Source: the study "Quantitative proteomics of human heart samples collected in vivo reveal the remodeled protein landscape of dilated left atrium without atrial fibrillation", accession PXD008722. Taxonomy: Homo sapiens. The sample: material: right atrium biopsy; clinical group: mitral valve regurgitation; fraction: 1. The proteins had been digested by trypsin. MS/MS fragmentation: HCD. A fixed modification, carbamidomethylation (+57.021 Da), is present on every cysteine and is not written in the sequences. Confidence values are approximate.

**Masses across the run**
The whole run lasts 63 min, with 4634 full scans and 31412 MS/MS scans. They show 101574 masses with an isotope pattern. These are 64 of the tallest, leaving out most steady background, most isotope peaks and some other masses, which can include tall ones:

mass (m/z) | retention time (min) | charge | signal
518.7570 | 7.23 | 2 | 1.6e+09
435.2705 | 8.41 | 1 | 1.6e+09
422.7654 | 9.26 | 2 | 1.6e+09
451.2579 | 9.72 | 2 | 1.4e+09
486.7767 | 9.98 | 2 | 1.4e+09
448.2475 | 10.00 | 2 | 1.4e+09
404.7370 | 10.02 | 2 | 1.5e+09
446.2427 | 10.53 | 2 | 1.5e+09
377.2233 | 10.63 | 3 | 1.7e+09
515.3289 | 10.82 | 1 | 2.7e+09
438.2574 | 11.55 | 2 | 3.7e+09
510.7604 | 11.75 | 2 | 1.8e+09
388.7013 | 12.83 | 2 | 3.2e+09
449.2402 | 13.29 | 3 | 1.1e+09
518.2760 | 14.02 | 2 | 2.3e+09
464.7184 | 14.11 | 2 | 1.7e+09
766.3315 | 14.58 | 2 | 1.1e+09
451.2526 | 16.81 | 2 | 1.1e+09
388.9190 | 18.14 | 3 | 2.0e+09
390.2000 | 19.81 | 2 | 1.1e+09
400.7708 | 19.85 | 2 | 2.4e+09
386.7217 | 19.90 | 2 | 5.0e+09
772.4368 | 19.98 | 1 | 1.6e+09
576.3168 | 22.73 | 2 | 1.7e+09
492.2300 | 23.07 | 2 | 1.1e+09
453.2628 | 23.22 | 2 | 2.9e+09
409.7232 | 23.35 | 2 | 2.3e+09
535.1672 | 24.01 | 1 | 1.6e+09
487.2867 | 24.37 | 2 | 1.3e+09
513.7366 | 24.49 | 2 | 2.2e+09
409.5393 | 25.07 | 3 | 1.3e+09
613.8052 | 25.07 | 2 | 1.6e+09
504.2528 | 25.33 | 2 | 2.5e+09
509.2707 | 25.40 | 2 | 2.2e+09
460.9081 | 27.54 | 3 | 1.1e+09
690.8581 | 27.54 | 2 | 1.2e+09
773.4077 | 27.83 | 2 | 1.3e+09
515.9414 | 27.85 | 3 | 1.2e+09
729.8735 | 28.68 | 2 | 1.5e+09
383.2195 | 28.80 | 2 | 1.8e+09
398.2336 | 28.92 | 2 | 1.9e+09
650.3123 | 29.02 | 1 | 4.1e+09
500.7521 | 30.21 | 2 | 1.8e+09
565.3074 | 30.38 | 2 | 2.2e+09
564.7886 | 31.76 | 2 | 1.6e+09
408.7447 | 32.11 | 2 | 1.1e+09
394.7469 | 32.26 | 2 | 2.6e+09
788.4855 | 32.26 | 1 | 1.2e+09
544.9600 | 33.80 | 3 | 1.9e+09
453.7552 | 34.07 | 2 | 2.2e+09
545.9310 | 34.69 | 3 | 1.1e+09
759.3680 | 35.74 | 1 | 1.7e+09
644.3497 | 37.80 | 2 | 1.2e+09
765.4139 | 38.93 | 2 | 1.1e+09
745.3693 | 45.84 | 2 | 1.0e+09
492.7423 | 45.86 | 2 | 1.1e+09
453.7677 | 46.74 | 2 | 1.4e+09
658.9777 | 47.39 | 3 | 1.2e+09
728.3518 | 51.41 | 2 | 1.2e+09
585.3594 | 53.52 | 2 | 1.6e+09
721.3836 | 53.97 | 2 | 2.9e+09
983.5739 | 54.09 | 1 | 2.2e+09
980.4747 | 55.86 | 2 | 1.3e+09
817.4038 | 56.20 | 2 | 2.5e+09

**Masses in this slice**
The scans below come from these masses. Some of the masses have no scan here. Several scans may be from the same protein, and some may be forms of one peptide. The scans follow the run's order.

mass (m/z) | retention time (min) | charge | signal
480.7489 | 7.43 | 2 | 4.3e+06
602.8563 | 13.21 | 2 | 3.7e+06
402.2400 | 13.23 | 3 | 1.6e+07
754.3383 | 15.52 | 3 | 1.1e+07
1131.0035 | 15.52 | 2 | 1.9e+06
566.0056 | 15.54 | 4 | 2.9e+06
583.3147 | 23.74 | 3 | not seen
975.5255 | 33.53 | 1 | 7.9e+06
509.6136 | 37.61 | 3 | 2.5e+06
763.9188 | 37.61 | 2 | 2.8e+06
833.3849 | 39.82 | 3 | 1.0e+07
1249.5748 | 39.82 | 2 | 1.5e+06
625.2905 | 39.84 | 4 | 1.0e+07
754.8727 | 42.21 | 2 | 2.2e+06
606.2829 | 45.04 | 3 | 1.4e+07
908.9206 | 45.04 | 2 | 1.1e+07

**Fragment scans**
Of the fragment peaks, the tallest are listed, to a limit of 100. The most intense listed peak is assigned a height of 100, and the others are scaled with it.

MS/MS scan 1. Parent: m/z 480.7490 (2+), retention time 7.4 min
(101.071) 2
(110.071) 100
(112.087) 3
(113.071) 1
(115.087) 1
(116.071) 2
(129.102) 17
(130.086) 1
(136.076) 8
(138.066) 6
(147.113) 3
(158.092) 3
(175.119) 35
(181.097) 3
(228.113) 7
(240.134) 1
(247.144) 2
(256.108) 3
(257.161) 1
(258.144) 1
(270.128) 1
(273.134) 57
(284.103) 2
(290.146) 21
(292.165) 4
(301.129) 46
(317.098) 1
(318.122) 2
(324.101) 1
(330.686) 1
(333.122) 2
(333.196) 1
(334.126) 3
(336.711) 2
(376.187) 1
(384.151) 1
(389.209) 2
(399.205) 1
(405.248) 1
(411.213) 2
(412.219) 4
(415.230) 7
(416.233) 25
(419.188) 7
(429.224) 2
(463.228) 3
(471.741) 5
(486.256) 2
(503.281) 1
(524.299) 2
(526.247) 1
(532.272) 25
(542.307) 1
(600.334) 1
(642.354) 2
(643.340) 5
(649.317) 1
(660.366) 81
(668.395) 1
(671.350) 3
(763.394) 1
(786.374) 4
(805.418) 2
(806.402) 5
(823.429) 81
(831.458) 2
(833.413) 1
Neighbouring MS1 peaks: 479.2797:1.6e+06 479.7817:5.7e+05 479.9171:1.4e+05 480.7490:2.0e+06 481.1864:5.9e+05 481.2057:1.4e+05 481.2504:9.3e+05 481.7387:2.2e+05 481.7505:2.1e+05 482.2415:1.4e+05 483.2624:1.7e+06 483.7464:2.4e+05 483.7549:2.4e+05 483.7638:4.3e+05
Candidates:
- HYKIEDR - confident, 99%
From: RNA transcription, translation and transport factor protein (RTRAF, Q9Y224)
Explained peaks: 110.071 imm(H) | 112.087 imm(R-NH3) | 136.076 imm(Y) | 158.092 y(1)-NH3 | 175.119 y(1) | 273.134 a(2) | 290.146 y(2) | 292.165 int(YK) | 301.129 b(2) | 330.686 y(5)++ | 405.248 int(YKI) | 411.213 b(3)-H2O | 412.219 y(6)++ | 419.188 y(3) | 429.224 b(3) | 471.741 parent-H2O++ | 486.256 int(KIED) | 524.299 b(4)-H2O | 532.272 y(4) | 542.307 b(4) | 642.354 y(5)-H2O | 643.340 y(5)-NH3 | 660.366 y(5) | 671.350 b(5) | 786.374 b(6) | 805.418 y(6)-H2O | 806.402 y(6)-NH3 | 823.429 y(6)

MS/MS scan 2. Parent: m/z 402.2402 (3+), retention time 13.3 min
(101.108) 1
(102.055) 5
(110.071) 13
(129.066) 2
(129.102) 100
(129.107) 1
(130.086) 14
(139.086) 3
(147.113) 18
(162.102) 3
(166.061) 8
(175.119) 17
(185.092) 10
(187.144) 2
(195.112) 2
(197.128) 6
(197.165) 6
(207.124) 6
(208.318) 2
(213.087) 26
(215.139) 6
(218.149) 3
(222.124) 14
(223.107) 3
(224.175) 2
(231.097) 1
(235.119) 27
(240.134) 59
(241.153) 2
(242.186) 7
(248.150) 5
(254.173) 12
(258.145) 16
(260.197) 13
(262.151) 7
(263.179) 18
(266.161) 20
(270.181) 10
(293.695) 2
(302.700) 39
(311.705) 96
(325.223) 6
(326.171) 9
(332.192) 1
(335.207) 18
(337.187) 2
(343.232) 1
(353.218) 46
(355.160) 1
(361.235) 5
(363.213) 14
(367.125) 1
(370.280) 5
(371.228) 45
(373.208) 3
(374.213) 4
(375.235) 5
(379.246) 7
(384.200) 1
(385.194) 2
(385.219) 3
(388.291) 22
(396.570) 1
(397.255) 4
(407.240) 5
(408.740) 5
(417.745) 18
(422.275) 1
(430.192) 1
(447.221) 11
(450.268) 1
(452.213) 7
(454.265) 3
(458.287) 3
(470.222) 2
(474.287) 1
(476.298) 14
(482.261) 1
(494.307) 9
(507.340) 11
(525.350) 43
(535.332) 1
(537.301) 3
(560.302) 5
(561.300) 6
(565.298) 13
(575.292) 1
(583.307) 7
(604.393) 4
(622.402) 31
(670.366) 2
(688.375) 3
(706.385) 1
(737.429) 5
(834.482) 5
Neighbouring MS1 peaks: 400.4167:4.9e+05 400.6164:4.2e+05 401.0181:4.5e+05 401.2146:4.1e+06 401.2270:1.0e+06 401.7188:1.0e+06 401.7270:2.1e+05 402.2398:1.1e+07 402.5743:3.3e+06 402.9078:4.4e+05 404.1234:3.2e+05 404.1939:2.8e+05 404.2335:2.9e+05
Candidates:
- EKIPDPHKLK - confident, 99%
From: Oxaloacetate tautomerase FAHD1, mitochondrial (FAHD1, Q6P587)
Explained peaks: 101.108 imm(K) | 102.055 a(1) | 110.071 imm(H) | 129.102 y(1)-H2O | 130.086 y(1)-NH3 | 147.113 y(1) | 185.092 int(PD-CO) | 207.124 int(PH-CO) | 213.087 int(PD) | 235.119 int(PH) | 240.134 b(2)-H2O | 242.186 y(2)-H2O | 258.145 b(2) | 260.197 y(2) | 263.179 y(4)++ | 266.161 int(HK) | 311.705 y(5)++ | 326.171 int(IPD) | 343.232 a(3) | 353.218 b(3)-H2O | 363.213 int(PHK) | 370.280 y(3)-H2O | 371.228 b(3) | 379.246 int(HKL) | 388.291 y(3) | 408.740 y(7)-H2O++ | 417.745 y(7)++ | 450.268 b(4)-H2O | 454.265 int(KIPD) | 474.287 y(8)++ | 476.298 int(PHKL) | 507.340 y(4)-H2O | 525.350 y(4) | 565.298 b(5)-H2O | 575.292 int(PDPHK) | 583.307 b(5) | 622.402 y(5) | 688.375 int(PDPHKL) | 737.429 y(6) | 834.482 y(7)

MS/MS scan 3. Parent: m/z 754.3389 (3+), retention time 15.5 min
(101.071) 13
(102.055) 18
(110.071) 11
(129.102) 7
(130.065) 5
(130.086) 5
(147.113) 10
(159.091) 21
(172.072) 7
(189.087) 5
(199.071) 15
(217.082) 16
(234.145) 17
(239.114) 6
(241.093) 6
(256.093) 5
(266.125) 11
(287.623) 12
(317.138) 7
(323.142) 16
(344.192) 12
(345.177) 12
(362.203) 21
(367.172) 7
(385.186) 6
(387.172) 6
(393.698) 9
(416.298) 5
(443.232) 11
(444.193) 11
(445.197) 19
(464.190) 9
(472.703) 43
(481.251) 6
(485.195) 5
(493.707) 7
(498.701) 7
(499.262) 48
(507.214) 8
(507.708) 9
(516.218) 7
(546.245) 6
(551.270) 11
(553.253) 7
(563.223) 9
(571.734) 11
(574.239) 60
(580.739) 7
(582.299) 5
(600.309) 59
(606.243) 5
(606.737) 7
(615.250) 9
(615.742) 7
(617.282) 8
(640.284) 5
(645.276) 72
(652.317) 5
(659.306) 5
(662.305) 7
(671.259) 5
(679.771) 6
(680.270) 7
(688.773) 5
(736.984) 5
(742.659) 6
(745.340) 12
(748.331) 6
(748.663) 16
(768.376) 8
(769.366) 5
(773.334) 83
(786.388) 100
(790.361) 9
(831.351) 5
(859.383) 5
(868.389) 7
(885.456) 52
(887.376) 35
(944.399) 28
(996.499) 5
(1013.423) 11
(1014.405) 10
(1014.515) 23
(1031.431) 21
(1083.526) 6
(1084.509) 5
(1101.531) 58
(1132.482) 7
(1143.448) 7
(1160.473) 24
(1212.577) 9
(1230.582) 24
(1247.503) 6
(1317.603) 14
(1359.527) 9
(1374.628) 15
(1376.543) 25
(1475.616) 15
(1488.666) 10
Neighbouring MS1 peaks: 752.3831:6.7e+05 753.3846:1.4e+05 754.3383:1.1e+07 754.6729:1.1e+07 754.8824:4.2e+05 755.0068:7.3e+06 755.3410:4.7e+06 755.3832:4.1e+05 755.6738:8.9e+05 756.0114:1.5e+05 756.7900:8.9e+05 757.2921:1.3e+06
Candidates:
- RCQEAQNGSESEVWTHQSK - confident, 99%
From: Protein SGT1 homolog (SUGT1, Q9Y2Z0)
Explained peaks: 101.071 imm(Q) | 102.055 imm(E) | 110.071 imm(H) | 129.102 y(1)-H2O | 130.086 y(1)-NH3 | 147.113 y(1) | 159.091 imm(W) | 172.072 int(NG) | 189.087 int(SE-CO) | 199.071 int(SE-H2O) | 217.082 int(SE) | 234.145 y(2) | 239.114 int(TH) | 266.125 int(HQ) | 287.623 b(4)++ | 317.138 b(2) | 323.142 b(5)++ | 344.192 y(3)-H2O | 345.177 y(3)-NH3 | 362.203 y(3) | 367.172 int(THQ) | 385.186 y(6)-NH3++ | 387.172 b(6)++ | 393.698 y(6)++ | 443.232 y(7)++ | 444.193 b(7)++ | 445.197 b(3) | 464.190 b(8)-NH3++ | 472.703 b(8)++ | 481.251 y(4)-H2O | 499.262 y(4) | 507.214 b(9)-H2O++ | 507.708 b(9)-NH3++ | 516.218 b(9)++ | 546.245 a(4) | 551.270 y(9)++ | 553.253 int(WTHQ) | 571.734 b(10)-H2O++ | 574.239 b(4) | 580.739 b(10)++ | 582.299 y(5)-H2O | 600.309 y(5) | 615.250 b(11)-H2O++ | 615.742 b(11)-NH3++ | 617.282 a(5) | 645.276 b(5) | 659.306 y(11)++ | 679.771 b(12)-H2O++ | 680.270 b(12)-NH3++ | 688.773 b(12)++ | 745.340 a(6) | 748.331 parent-H2O+++ | 748.663 parent-NH3+++ | 768.376 y(6)-H2O | 769.366 y(6)-NH3 | 773.334 b(6) | 786.388 y(6) | 831.351 b(14)++ | 859.383 a(7) | 885.456 y(7) | 887.376 b(7) | 944.399 b(8) | 1013.423 b(9)-H2O | 1014.405 b(9)-NH3 | 1031.431 b(9) | 1083.526 y(9)-H2O | 1084.509 y(9)-NH3 | 1101.531 y(9) | 1132.482 a(10) | 1143.448 b(10)-NH3 | 1160.473 b(10) | 1230.582 y(10) | 1247.503 b(11) | 1317.603 y(11) | 1359.527 b(12)-NH3 | 1374.628 y(12) | 1376.543 b(12) | 1475.616 b(13) | 1488.666 y(13)

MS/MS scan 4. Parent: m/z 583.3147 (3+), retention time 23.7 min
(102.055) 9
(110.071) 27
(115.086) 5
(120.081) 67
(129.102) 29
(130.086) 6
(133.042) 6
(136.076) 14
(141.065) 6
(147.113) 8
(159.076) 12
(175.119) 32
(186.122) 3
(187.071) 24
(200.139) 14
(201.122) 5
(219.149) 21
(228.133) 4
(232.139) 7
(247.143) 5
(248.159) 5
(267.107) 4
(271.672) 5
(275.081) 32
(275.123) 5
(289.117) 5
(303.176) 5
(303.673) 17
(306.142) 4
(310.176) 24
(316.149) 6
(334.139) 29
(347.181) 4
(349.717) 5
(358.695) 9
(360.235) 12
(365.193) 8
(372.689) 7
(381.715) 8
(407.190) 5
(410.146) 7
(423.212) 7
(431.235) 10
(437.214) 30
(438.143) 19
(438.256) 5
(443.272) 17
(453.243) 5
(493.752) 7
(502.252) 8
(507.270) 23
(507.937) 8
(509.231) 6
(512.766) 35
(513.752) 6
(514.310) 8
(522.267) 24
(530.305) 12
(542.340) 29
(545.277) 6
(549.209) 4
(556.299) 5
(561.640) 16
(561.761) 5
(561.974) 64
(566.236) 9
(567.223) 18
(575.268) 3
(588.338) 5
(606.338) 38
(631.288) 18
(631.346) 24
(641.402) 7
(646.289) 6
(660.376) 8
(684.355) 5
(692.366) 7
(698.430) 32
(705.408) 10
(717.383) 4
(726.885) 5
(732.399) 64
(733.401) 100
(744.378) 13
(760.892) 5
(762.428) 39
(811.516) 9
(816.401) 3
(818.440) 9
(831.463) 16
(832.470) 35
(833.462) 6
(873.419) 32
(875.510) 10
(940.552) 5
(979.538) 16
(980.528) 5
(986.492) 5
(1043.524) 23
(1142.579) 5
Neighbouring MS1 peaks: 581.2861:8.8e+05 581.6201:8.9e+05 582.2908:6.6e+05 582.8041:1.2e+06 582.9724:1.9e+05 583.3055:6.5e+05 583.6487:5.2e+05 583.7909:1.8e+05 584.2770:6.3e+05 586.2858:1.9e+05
Candidates:
- NLHHELELGVVM[Oxidation]GKR - confident, 99%
From: Oxaloacetate tautomerase FAHD1, mitochondrial (FAHD1, Q6P587)
Explained peaks: 102.055 imm(E) | 110.071 imm(H) | 175.119 y(1) | 200.139 a(2) | 228.133 b(2) | 271.672 y(5)-CH4SO++ | 303.673 y(5)++ | 316.149 b(5)++ | 347.181 b(3)-H2O | 349.717 y(7)-CH4SO++ | 360.235 y(3) | 365.193 b(3) | 372.689 b(6)++ | 381.715 y(7)++ | 437.214 b(7)++ | 438.256 y(8)++ | 443.272 y(4)-CH4SO | 493.752 b(8)++ | 502.252 b(4) | 507.270 y(4) | 509.231 int(HELE) | 513.752 b(9)-NH3++ | 522.267 b(9)++ | 542.340 y(5)-CH4SO | 606.338 y(5) | 631.288 b(5) | 660.376 y(12)-CH4SO++ | 692.366 y(12)++ | 698.430 y(7)-CH4SO | 705.408 y(6) | 744.378 b(6) | 760.892 y(13)++ | 762.428 y(7) | 811.516 y(8)-CH4SO | 873.419 b(7) | 875.510 y(8) | 940.552 y(9)-CH4SO | 986.492 b(8) | 1043.524 b(9) | 1142.579 b(10)
Another precursor seems to contribute: GEFVTTVQQR [z=2] - 187.071 b(2) | 303.176 y(2) | 334.139 b(3) | 431.235 y(3) | 530.305 y(4) | 631.346 y(5) | 732.399 y(6) | 831.463 y(7)

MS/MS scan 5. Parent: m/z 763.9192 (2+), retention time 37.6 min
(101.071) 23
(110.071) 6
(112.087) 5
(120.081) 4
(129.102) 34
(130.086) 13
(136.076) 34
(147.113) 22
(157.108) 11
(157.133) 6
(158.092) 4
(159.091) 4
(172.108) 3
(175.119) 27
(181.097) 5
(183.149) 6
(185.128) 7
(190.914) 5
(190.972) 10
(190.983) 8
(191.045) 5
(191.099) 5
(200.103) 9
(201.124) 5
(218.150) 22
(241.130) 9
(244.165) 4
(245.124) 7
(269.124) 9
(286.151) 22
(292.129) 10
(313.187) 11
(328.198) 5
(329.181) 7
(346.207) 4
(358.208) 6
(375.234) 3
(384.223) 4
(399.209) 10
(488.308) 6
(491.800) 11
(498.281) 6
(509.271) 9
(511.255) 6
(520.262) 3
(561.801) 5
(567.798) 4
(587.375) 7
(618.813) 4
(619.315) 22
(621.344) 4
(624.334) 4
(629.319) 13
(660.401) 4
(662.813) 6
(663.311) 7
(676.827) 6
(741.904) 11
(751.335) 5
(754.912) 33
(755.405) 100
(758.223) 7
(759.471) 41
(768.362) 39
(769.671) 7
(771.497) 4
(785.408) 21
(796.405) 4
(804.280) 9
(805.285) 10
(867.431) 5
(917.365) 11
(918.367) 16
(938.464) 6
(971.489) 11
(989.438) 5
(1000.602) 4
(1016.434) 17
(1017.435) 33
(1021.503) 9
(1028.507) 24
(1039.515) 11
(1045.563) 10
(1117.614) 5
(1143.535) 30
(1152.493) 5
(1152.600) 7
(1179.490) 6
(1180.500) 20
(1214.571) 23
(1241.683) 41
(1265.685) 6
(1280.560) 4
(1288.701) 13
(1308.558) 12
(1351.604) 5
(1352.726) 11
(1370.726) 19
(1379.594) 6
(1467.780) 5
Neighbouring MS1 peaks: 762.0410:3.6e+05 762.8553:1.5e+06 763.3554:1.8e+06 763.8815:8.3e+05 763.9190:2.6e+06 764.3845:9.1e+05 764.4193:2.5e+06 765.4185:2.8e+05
Candidates:
- REPVGNDVATILSR - confident, 99%
From: Actin-binding protein WASF3 (WASF3, Q9UPY6)
Explained peaks: 112.087 imm(R-NH3) | 157.108 y(1)-H2O | 158.092 y(1)-NH3 | 175.119 y(1) | 245.124 y(2)-NH3 | 269.124 b(2)-NH3 | 286.151 b(2) | 358.208 y(3)-NH3 | 375.234 y(3) | 511.255 b(10)-H2O++ | 520.262 b(10)++ | 567.798 b(11)-H2O++ | 621.344 y(12)++ | 624.334 b(12)-H2O++ | 660.401 y(6) | 751.335 b(7)-NH3 | 754.912 parent-H2O++ | 755.405 parent-NH3++ | 759.471 y(7) | 768.362 b(7) | 867.431 b(8) | 938.464 b(9) | 1021.503 b(10)-H2O | 1039.515 b(10) | 1045.563 y(10) | 1152.600 b(11) | 1241.683 y(12) | 1265.685 b(12) | 1352.726 b(13) | 1370.726 y(13)

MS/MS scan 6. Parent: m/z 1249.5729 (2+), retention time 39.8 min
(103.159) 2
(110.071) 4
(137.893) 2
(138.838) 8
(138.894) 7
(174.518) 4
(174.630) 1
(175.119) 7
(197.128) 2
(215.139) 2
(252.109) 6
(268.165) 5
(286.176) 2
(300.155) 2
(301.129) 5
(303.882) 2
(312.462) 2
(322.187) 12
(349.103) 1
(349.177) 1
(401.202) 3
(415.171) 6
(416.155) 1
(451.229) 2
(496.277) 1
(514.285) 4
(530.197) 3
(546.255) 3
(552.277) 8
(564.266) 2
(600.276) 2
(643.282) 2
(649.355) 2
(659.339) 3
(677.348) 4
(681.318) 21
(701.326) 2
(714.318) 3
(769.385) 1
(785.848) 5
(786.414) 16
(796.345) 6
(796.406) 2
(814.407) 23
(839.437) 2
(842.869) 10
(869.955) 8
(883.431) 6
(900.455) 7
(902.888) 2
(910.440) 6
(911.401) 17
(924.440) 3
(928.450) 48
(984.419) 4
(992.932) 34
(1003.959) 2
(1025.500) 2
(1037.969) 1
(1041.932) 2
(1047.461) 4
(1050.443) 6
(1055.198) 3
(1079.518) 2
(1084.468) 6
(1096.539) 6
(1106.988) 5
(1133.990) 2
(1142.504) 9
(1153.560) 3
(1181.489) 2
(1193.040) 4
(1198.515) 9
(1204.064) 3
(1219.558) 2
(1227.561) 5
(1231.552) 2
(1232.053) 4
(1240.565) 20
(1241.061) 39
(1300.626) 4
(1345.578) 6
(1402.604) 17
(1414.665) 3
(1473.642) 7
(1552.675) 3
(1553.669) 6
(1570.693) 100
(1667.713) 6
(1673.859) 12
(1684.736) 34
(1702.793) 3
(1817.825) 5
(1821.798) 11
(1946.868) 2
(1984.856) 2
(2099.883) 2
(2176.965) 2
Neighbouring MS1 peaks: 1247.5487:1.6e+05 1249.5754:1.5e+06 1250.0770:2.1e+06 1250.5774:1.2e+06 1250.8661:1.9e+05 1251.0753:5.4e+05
Candidates:
- LTALDYHNPAGFNCKDETEFR - confident, 99%
From: RNA transcription, translation and transport factor protein (RTRAF, Q9Y224)
Explained peaks: 110.071 imm(H) | 175.119 y(1) | 197.128 b(2)-H2O | 215.139 b(2) | 252.109 int(HN) | 268.165 b(3)-H2O | 286.176 b(3) | 300.155 int(ALD) | 301.129 int(YH) | 322.187 y(2) | 401.202 int(TALD) | 415.171 int(YHN) | 416.155 int(DYH) | 451.229 y(3) | 496.277 b(5)-H2O | 514.285 b(5) | 530.197 int(DYHN) | 552.277 y(4) | 649.355 a(6) | 659.339 b(6)-H2O | 677.348 b(6) | 681.318 y(5) | 785.848 y(13)++ | 786.414 a(7) | 796.345 y(6) | 814.407 b(7) | 842.869 y(14)++ | 900.455 a(8) | 902.888 y(15)-NH3++ | 910.440 b(8)-H2O | 911.401 y(15)++ | 924.440 y(7) | 928.450 b(8) | 984.419 y(16)-NH3++ | 992.932 y(16)++ | 1025.500 b(9) | 1041.932 y(17)-NH3++ | 1050.443 y(17)++ | 1079.518 b(10)-NH3 | 1084.468 y(8) | 1096.539 b(10) | 1106.988 y(18)++ | 1133.990 y(19)-NH3++ | 1142.504 y(19)++ | 1153.560 b(11) | 1181.489 y(9)-NH3 | 1193.040 y(20)++ | 1198.515 y(9) | 1240.565 parent-H2O++ | 1241.061 parent-NH3++ | 1300.626 b(12) | 1345.578 y(10) | 1402.604 y(11) | 1414.665 b(13) | 1473.642 y(12) | 1552.675 y(13)-H2O | 1553.669 y(13)-NH3 | 1570.693 y(13) | 1667.713 y(14)-NH3 | 1684.736 y(14) | 1702.793 b(15) | 1817.825 b(16) | 1821.798 y(15) | 1946.868 b(17) | 1984.856 y(16) | 2099.883 y(17) | 2176.965 b(19)

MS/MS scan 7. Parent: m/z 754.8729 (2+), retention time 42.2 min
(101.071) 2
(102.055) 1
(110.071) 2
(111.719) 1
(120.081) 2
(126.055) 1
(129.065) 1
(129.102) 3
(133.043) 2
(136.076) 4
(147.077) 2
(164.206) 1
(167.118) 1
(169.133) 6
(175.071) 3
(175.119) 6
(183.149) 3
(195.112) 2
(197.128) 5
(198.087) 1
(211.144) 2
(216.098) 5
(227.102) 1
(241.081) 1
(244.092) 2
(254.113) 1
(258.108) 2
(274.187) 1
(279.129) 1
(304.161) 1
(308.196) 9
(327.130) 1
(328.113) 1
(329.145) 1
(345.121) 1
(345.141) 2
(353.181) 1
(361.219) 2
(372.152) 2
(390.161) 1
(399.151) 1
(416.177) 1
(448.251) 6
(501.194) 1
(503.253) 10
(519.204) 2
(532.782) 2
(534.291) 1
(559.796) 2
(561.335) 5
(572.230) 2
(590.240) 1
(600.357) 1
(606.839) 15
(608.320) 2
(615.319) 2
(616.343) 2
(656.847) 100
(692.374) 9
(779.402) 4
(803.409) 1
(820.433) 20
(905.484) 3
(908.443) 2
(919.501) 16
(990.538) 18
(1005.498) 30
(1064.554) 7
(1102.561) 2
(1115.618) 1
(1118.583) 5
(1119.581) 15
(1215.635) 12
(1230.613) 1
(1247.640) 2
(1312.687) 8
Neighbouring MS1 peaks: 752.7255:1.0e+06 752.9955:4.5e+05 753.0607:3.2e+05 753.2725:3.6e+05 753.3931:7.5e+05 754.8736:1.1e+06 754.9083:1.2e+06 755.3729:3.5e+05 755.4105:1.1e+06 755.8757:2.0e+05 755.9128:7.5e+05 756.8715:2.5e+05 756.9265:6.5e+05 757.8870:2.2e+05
Candidates:
- SSSQEAVQMLSSVR - confident, 99%
From: Tetratricopeptide repeat protein 27 (TTC27, Q6P3X3)
Explained peaks: 101.071 imm(Q) | 102.055 imm(E) | 147.077 a(2) | 175.071 b(2) | 175.119 y(1) | 244.092 b(3)-H2O | 274.187 y(2) | 327.130 int(SQE-H2O) | 329.145 int(QEA) | 345.141 int(SQE) | 361.219 y(3) | 372.152 b(4)-H2O | 390.161 b(4) | 416.177 int(SQEA) | 448.251 y(4) | 501.194 b(5)-H2O | 519.204 b(5) | 561.335 y(5) | 572.230 b(6)-H2O | 590.240 b(6) | 615.319 y(11)-H2O++ | 692.374 y(6) | 803.409 y(7)-NH3 | 820.433 y(7) | 919.501 y(8) | 990.538 y(9) | 1102.561 y(10)-NH3 | 1119.581 y(10) | 1230.613 y(11)-NH3 | 1247.640 y(11)

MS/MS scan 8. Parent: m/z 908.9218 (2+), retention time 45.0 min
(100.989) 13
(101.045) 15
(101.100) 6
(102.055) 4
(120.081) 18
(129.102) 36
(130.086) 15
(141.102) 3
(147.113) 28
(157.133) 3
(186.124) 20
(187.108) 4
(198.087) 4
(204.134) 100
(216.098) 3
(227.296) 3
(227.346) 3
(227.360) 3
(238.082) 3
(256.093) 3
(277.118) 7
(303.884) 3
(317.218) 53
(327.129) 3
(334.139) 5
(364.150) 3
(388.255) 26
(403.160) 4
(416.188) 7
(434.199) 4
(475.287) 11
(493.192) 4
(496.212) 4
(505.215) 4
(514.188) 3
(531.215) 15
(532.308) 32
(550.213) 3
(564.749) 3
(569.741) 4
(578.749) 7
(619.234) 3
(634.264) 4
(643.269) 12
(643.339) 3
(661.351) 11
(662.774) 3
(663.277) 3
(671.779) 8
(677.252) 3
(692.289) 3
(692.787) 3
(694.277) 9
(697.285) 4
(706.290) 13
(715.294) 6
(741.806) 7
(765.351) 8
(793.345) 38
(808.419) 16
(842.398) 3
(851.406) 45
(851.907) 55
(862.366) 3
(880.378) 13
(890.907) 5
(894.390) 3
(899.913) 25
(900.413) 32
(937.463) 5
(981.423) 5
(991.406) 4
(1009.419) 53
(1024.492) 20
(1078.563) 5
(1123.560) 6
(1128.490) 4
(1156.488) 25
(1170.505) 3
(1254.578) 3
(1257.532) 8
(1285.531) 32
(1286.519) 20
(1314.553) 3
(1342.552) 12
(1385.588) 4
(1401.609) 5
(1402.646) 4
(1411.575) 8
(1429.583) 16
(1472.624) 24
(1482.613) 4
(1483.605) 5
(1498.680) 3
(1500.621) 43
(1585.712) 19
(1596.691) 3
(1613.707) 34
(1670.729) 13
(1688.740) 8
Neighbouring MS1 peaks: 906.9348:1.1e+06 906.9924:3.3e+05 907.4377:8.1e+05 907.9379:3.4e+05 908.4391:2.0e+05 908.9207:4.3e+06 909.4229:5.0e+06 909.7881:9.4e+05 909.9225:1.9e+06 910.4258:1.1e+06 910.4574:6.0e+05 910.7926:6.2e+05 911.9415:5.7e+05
Candidates:
- DSGRDYVSQ[Deamidated]FEGSALGK - confident, 99%
From: Apolipoprotein A-I (APOA1, P02647)
Explained peaks: 102.055 imm(E) | 120.081 imm(F) | 129.102 y(1)-H2O | 130.086 y(1)-NH3 | 147.113 y(1) | 186.124 y(2)-H2O | 187.108 y(2)-NH3 | 198.087 int(GSA-H2O) | 204.134 y(2) | 216.098 int(GSA) | 277.118 int(Q[Deamidated]F) | 317.218 y(3) | 334.139 int(FEG) | 364.150 int(SQ[Deamidated]F) | 388.255 y(4) | 416.188 b(4) | 475.287 y(5) | 493.192 int(SQ[Deamidated]FE) | 496.212 b(9)-H2O++ | 505.215 b(9)++ | 514.188 b(5)-NH3 | 531.215 b(5) | 532.308 y(6) | 569.741 b(10)-H2O++ | 578.749 b(10)++ | 634.264 b(11)-H2O++ | 643.269 b(11)++ | 643.339 y(7)-H2O | 661.351 y(7) | 662.774 b(12)-H2O++ | 663.277 b(12)-H2O++ M+1 | 671.779 b(12)++ | 677.252 b(6)-NH3 | 694.277 b(6) | 706.290 b(13)-H2O++ | 715.294 b(13)++ | 741.806 b(14)-H2O++ | 765.351 a(7) | 793.345 b(7) | 808.419 y(8) | 842.398 y(16)-H2O++ | 851.406 y(16)++ | 851.907 y(16)++ M+1 | 862.366 b(8)-H2O | 880.378 b(8) | 899.913 parent-H2O++ | 900.413 parent-NH3++ | 937.463 y(9) | 981.423 a(9) | 991.406 b(9)-H2O | 1009.419 b(9) | 1024.492 y(10) | 1123.560 y(11) | 1128.490 a(10) | 1156.488 b(10) | 1257.532 a(11) | 1285.531 b(11) | 1314.553 a(12) | 1342.552 b(12) | 1411.575 b(13)-H2O | 1429.583 b(13) | 1472.624 a(14) | 1482.613 b(14)-H2O | 1483.605 b(14)-NH3 | 1500.621 b(14) | 1585.712 a(15) | 1596.691 b(15)-NH3 | 1613.707 b(15) | 1670.729 b(16)

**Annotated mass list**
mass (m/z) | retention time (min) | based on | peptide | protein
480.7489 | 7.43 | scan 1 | HYKIEDR | RTRAF
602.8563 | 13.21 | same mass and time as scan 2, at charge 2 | EKIPDPHKLK | FAHD1
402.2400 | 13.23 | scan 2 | EKIPDPHKLK | FAHD1
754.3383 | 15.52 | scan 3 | RCQEAQNGSESEVWTHQSK | SUGT1
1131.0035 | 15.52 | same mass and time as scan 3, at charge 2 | RCQEAQNGSESEVWTHQSK | SUGT1
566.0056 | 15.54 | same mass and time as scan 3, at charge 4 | RCQEAQNGSESEVWTHQSK | SUGT1
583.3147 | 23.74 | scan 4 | NLHHELELGVVM[Oxidation]GKR | FAHD1
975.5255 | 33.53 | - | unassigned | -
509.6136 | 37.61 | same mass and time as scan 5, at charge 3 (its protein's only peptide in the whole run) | REPVGNDVATILSR | WASF3 (rests on one peptide)
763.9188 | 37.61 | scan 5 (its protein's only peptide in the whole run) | REPVGNDVATILSR | WASF3 (rests on one peptide)
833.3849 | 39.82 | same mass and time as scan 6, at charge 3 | LTALDYHNPAGFNCKDETEFR | RTRAF
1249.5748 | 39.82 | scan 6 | LTALDYHNPAGFNCKDETEFR | RTRAF
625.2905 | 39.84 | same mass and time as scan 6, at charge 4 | LTALDYHNPAGFNCKDETEFR | RTRAF
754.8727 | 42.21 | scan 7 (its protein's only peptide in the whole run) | SSSQEAVQMLSSVR | TTC27 (rests on one peptide)
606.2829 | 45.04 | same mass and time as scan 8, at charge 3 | DSGRDYVSQ[Deamidated]FEGSALGK | APOA1
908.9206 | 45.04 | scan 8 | DSGRDYVSQ[Deamidated]FEGSALGK | APOA1

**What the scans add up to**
- Scans 1 and 6: 2 peptides of RNA transcription, translation and transport factor protein (RTRAF, Q9Y224). These scans cover residues 6-26 and 39-45 of its 244 residues.
- Scans 2 and 4: 2 peptides of Oxaloacetate tautomerase FAHD1, mitochondrial (FAHD1, Q6P587). These scans cover residues 64-78 and 135-144 of its 221 residues.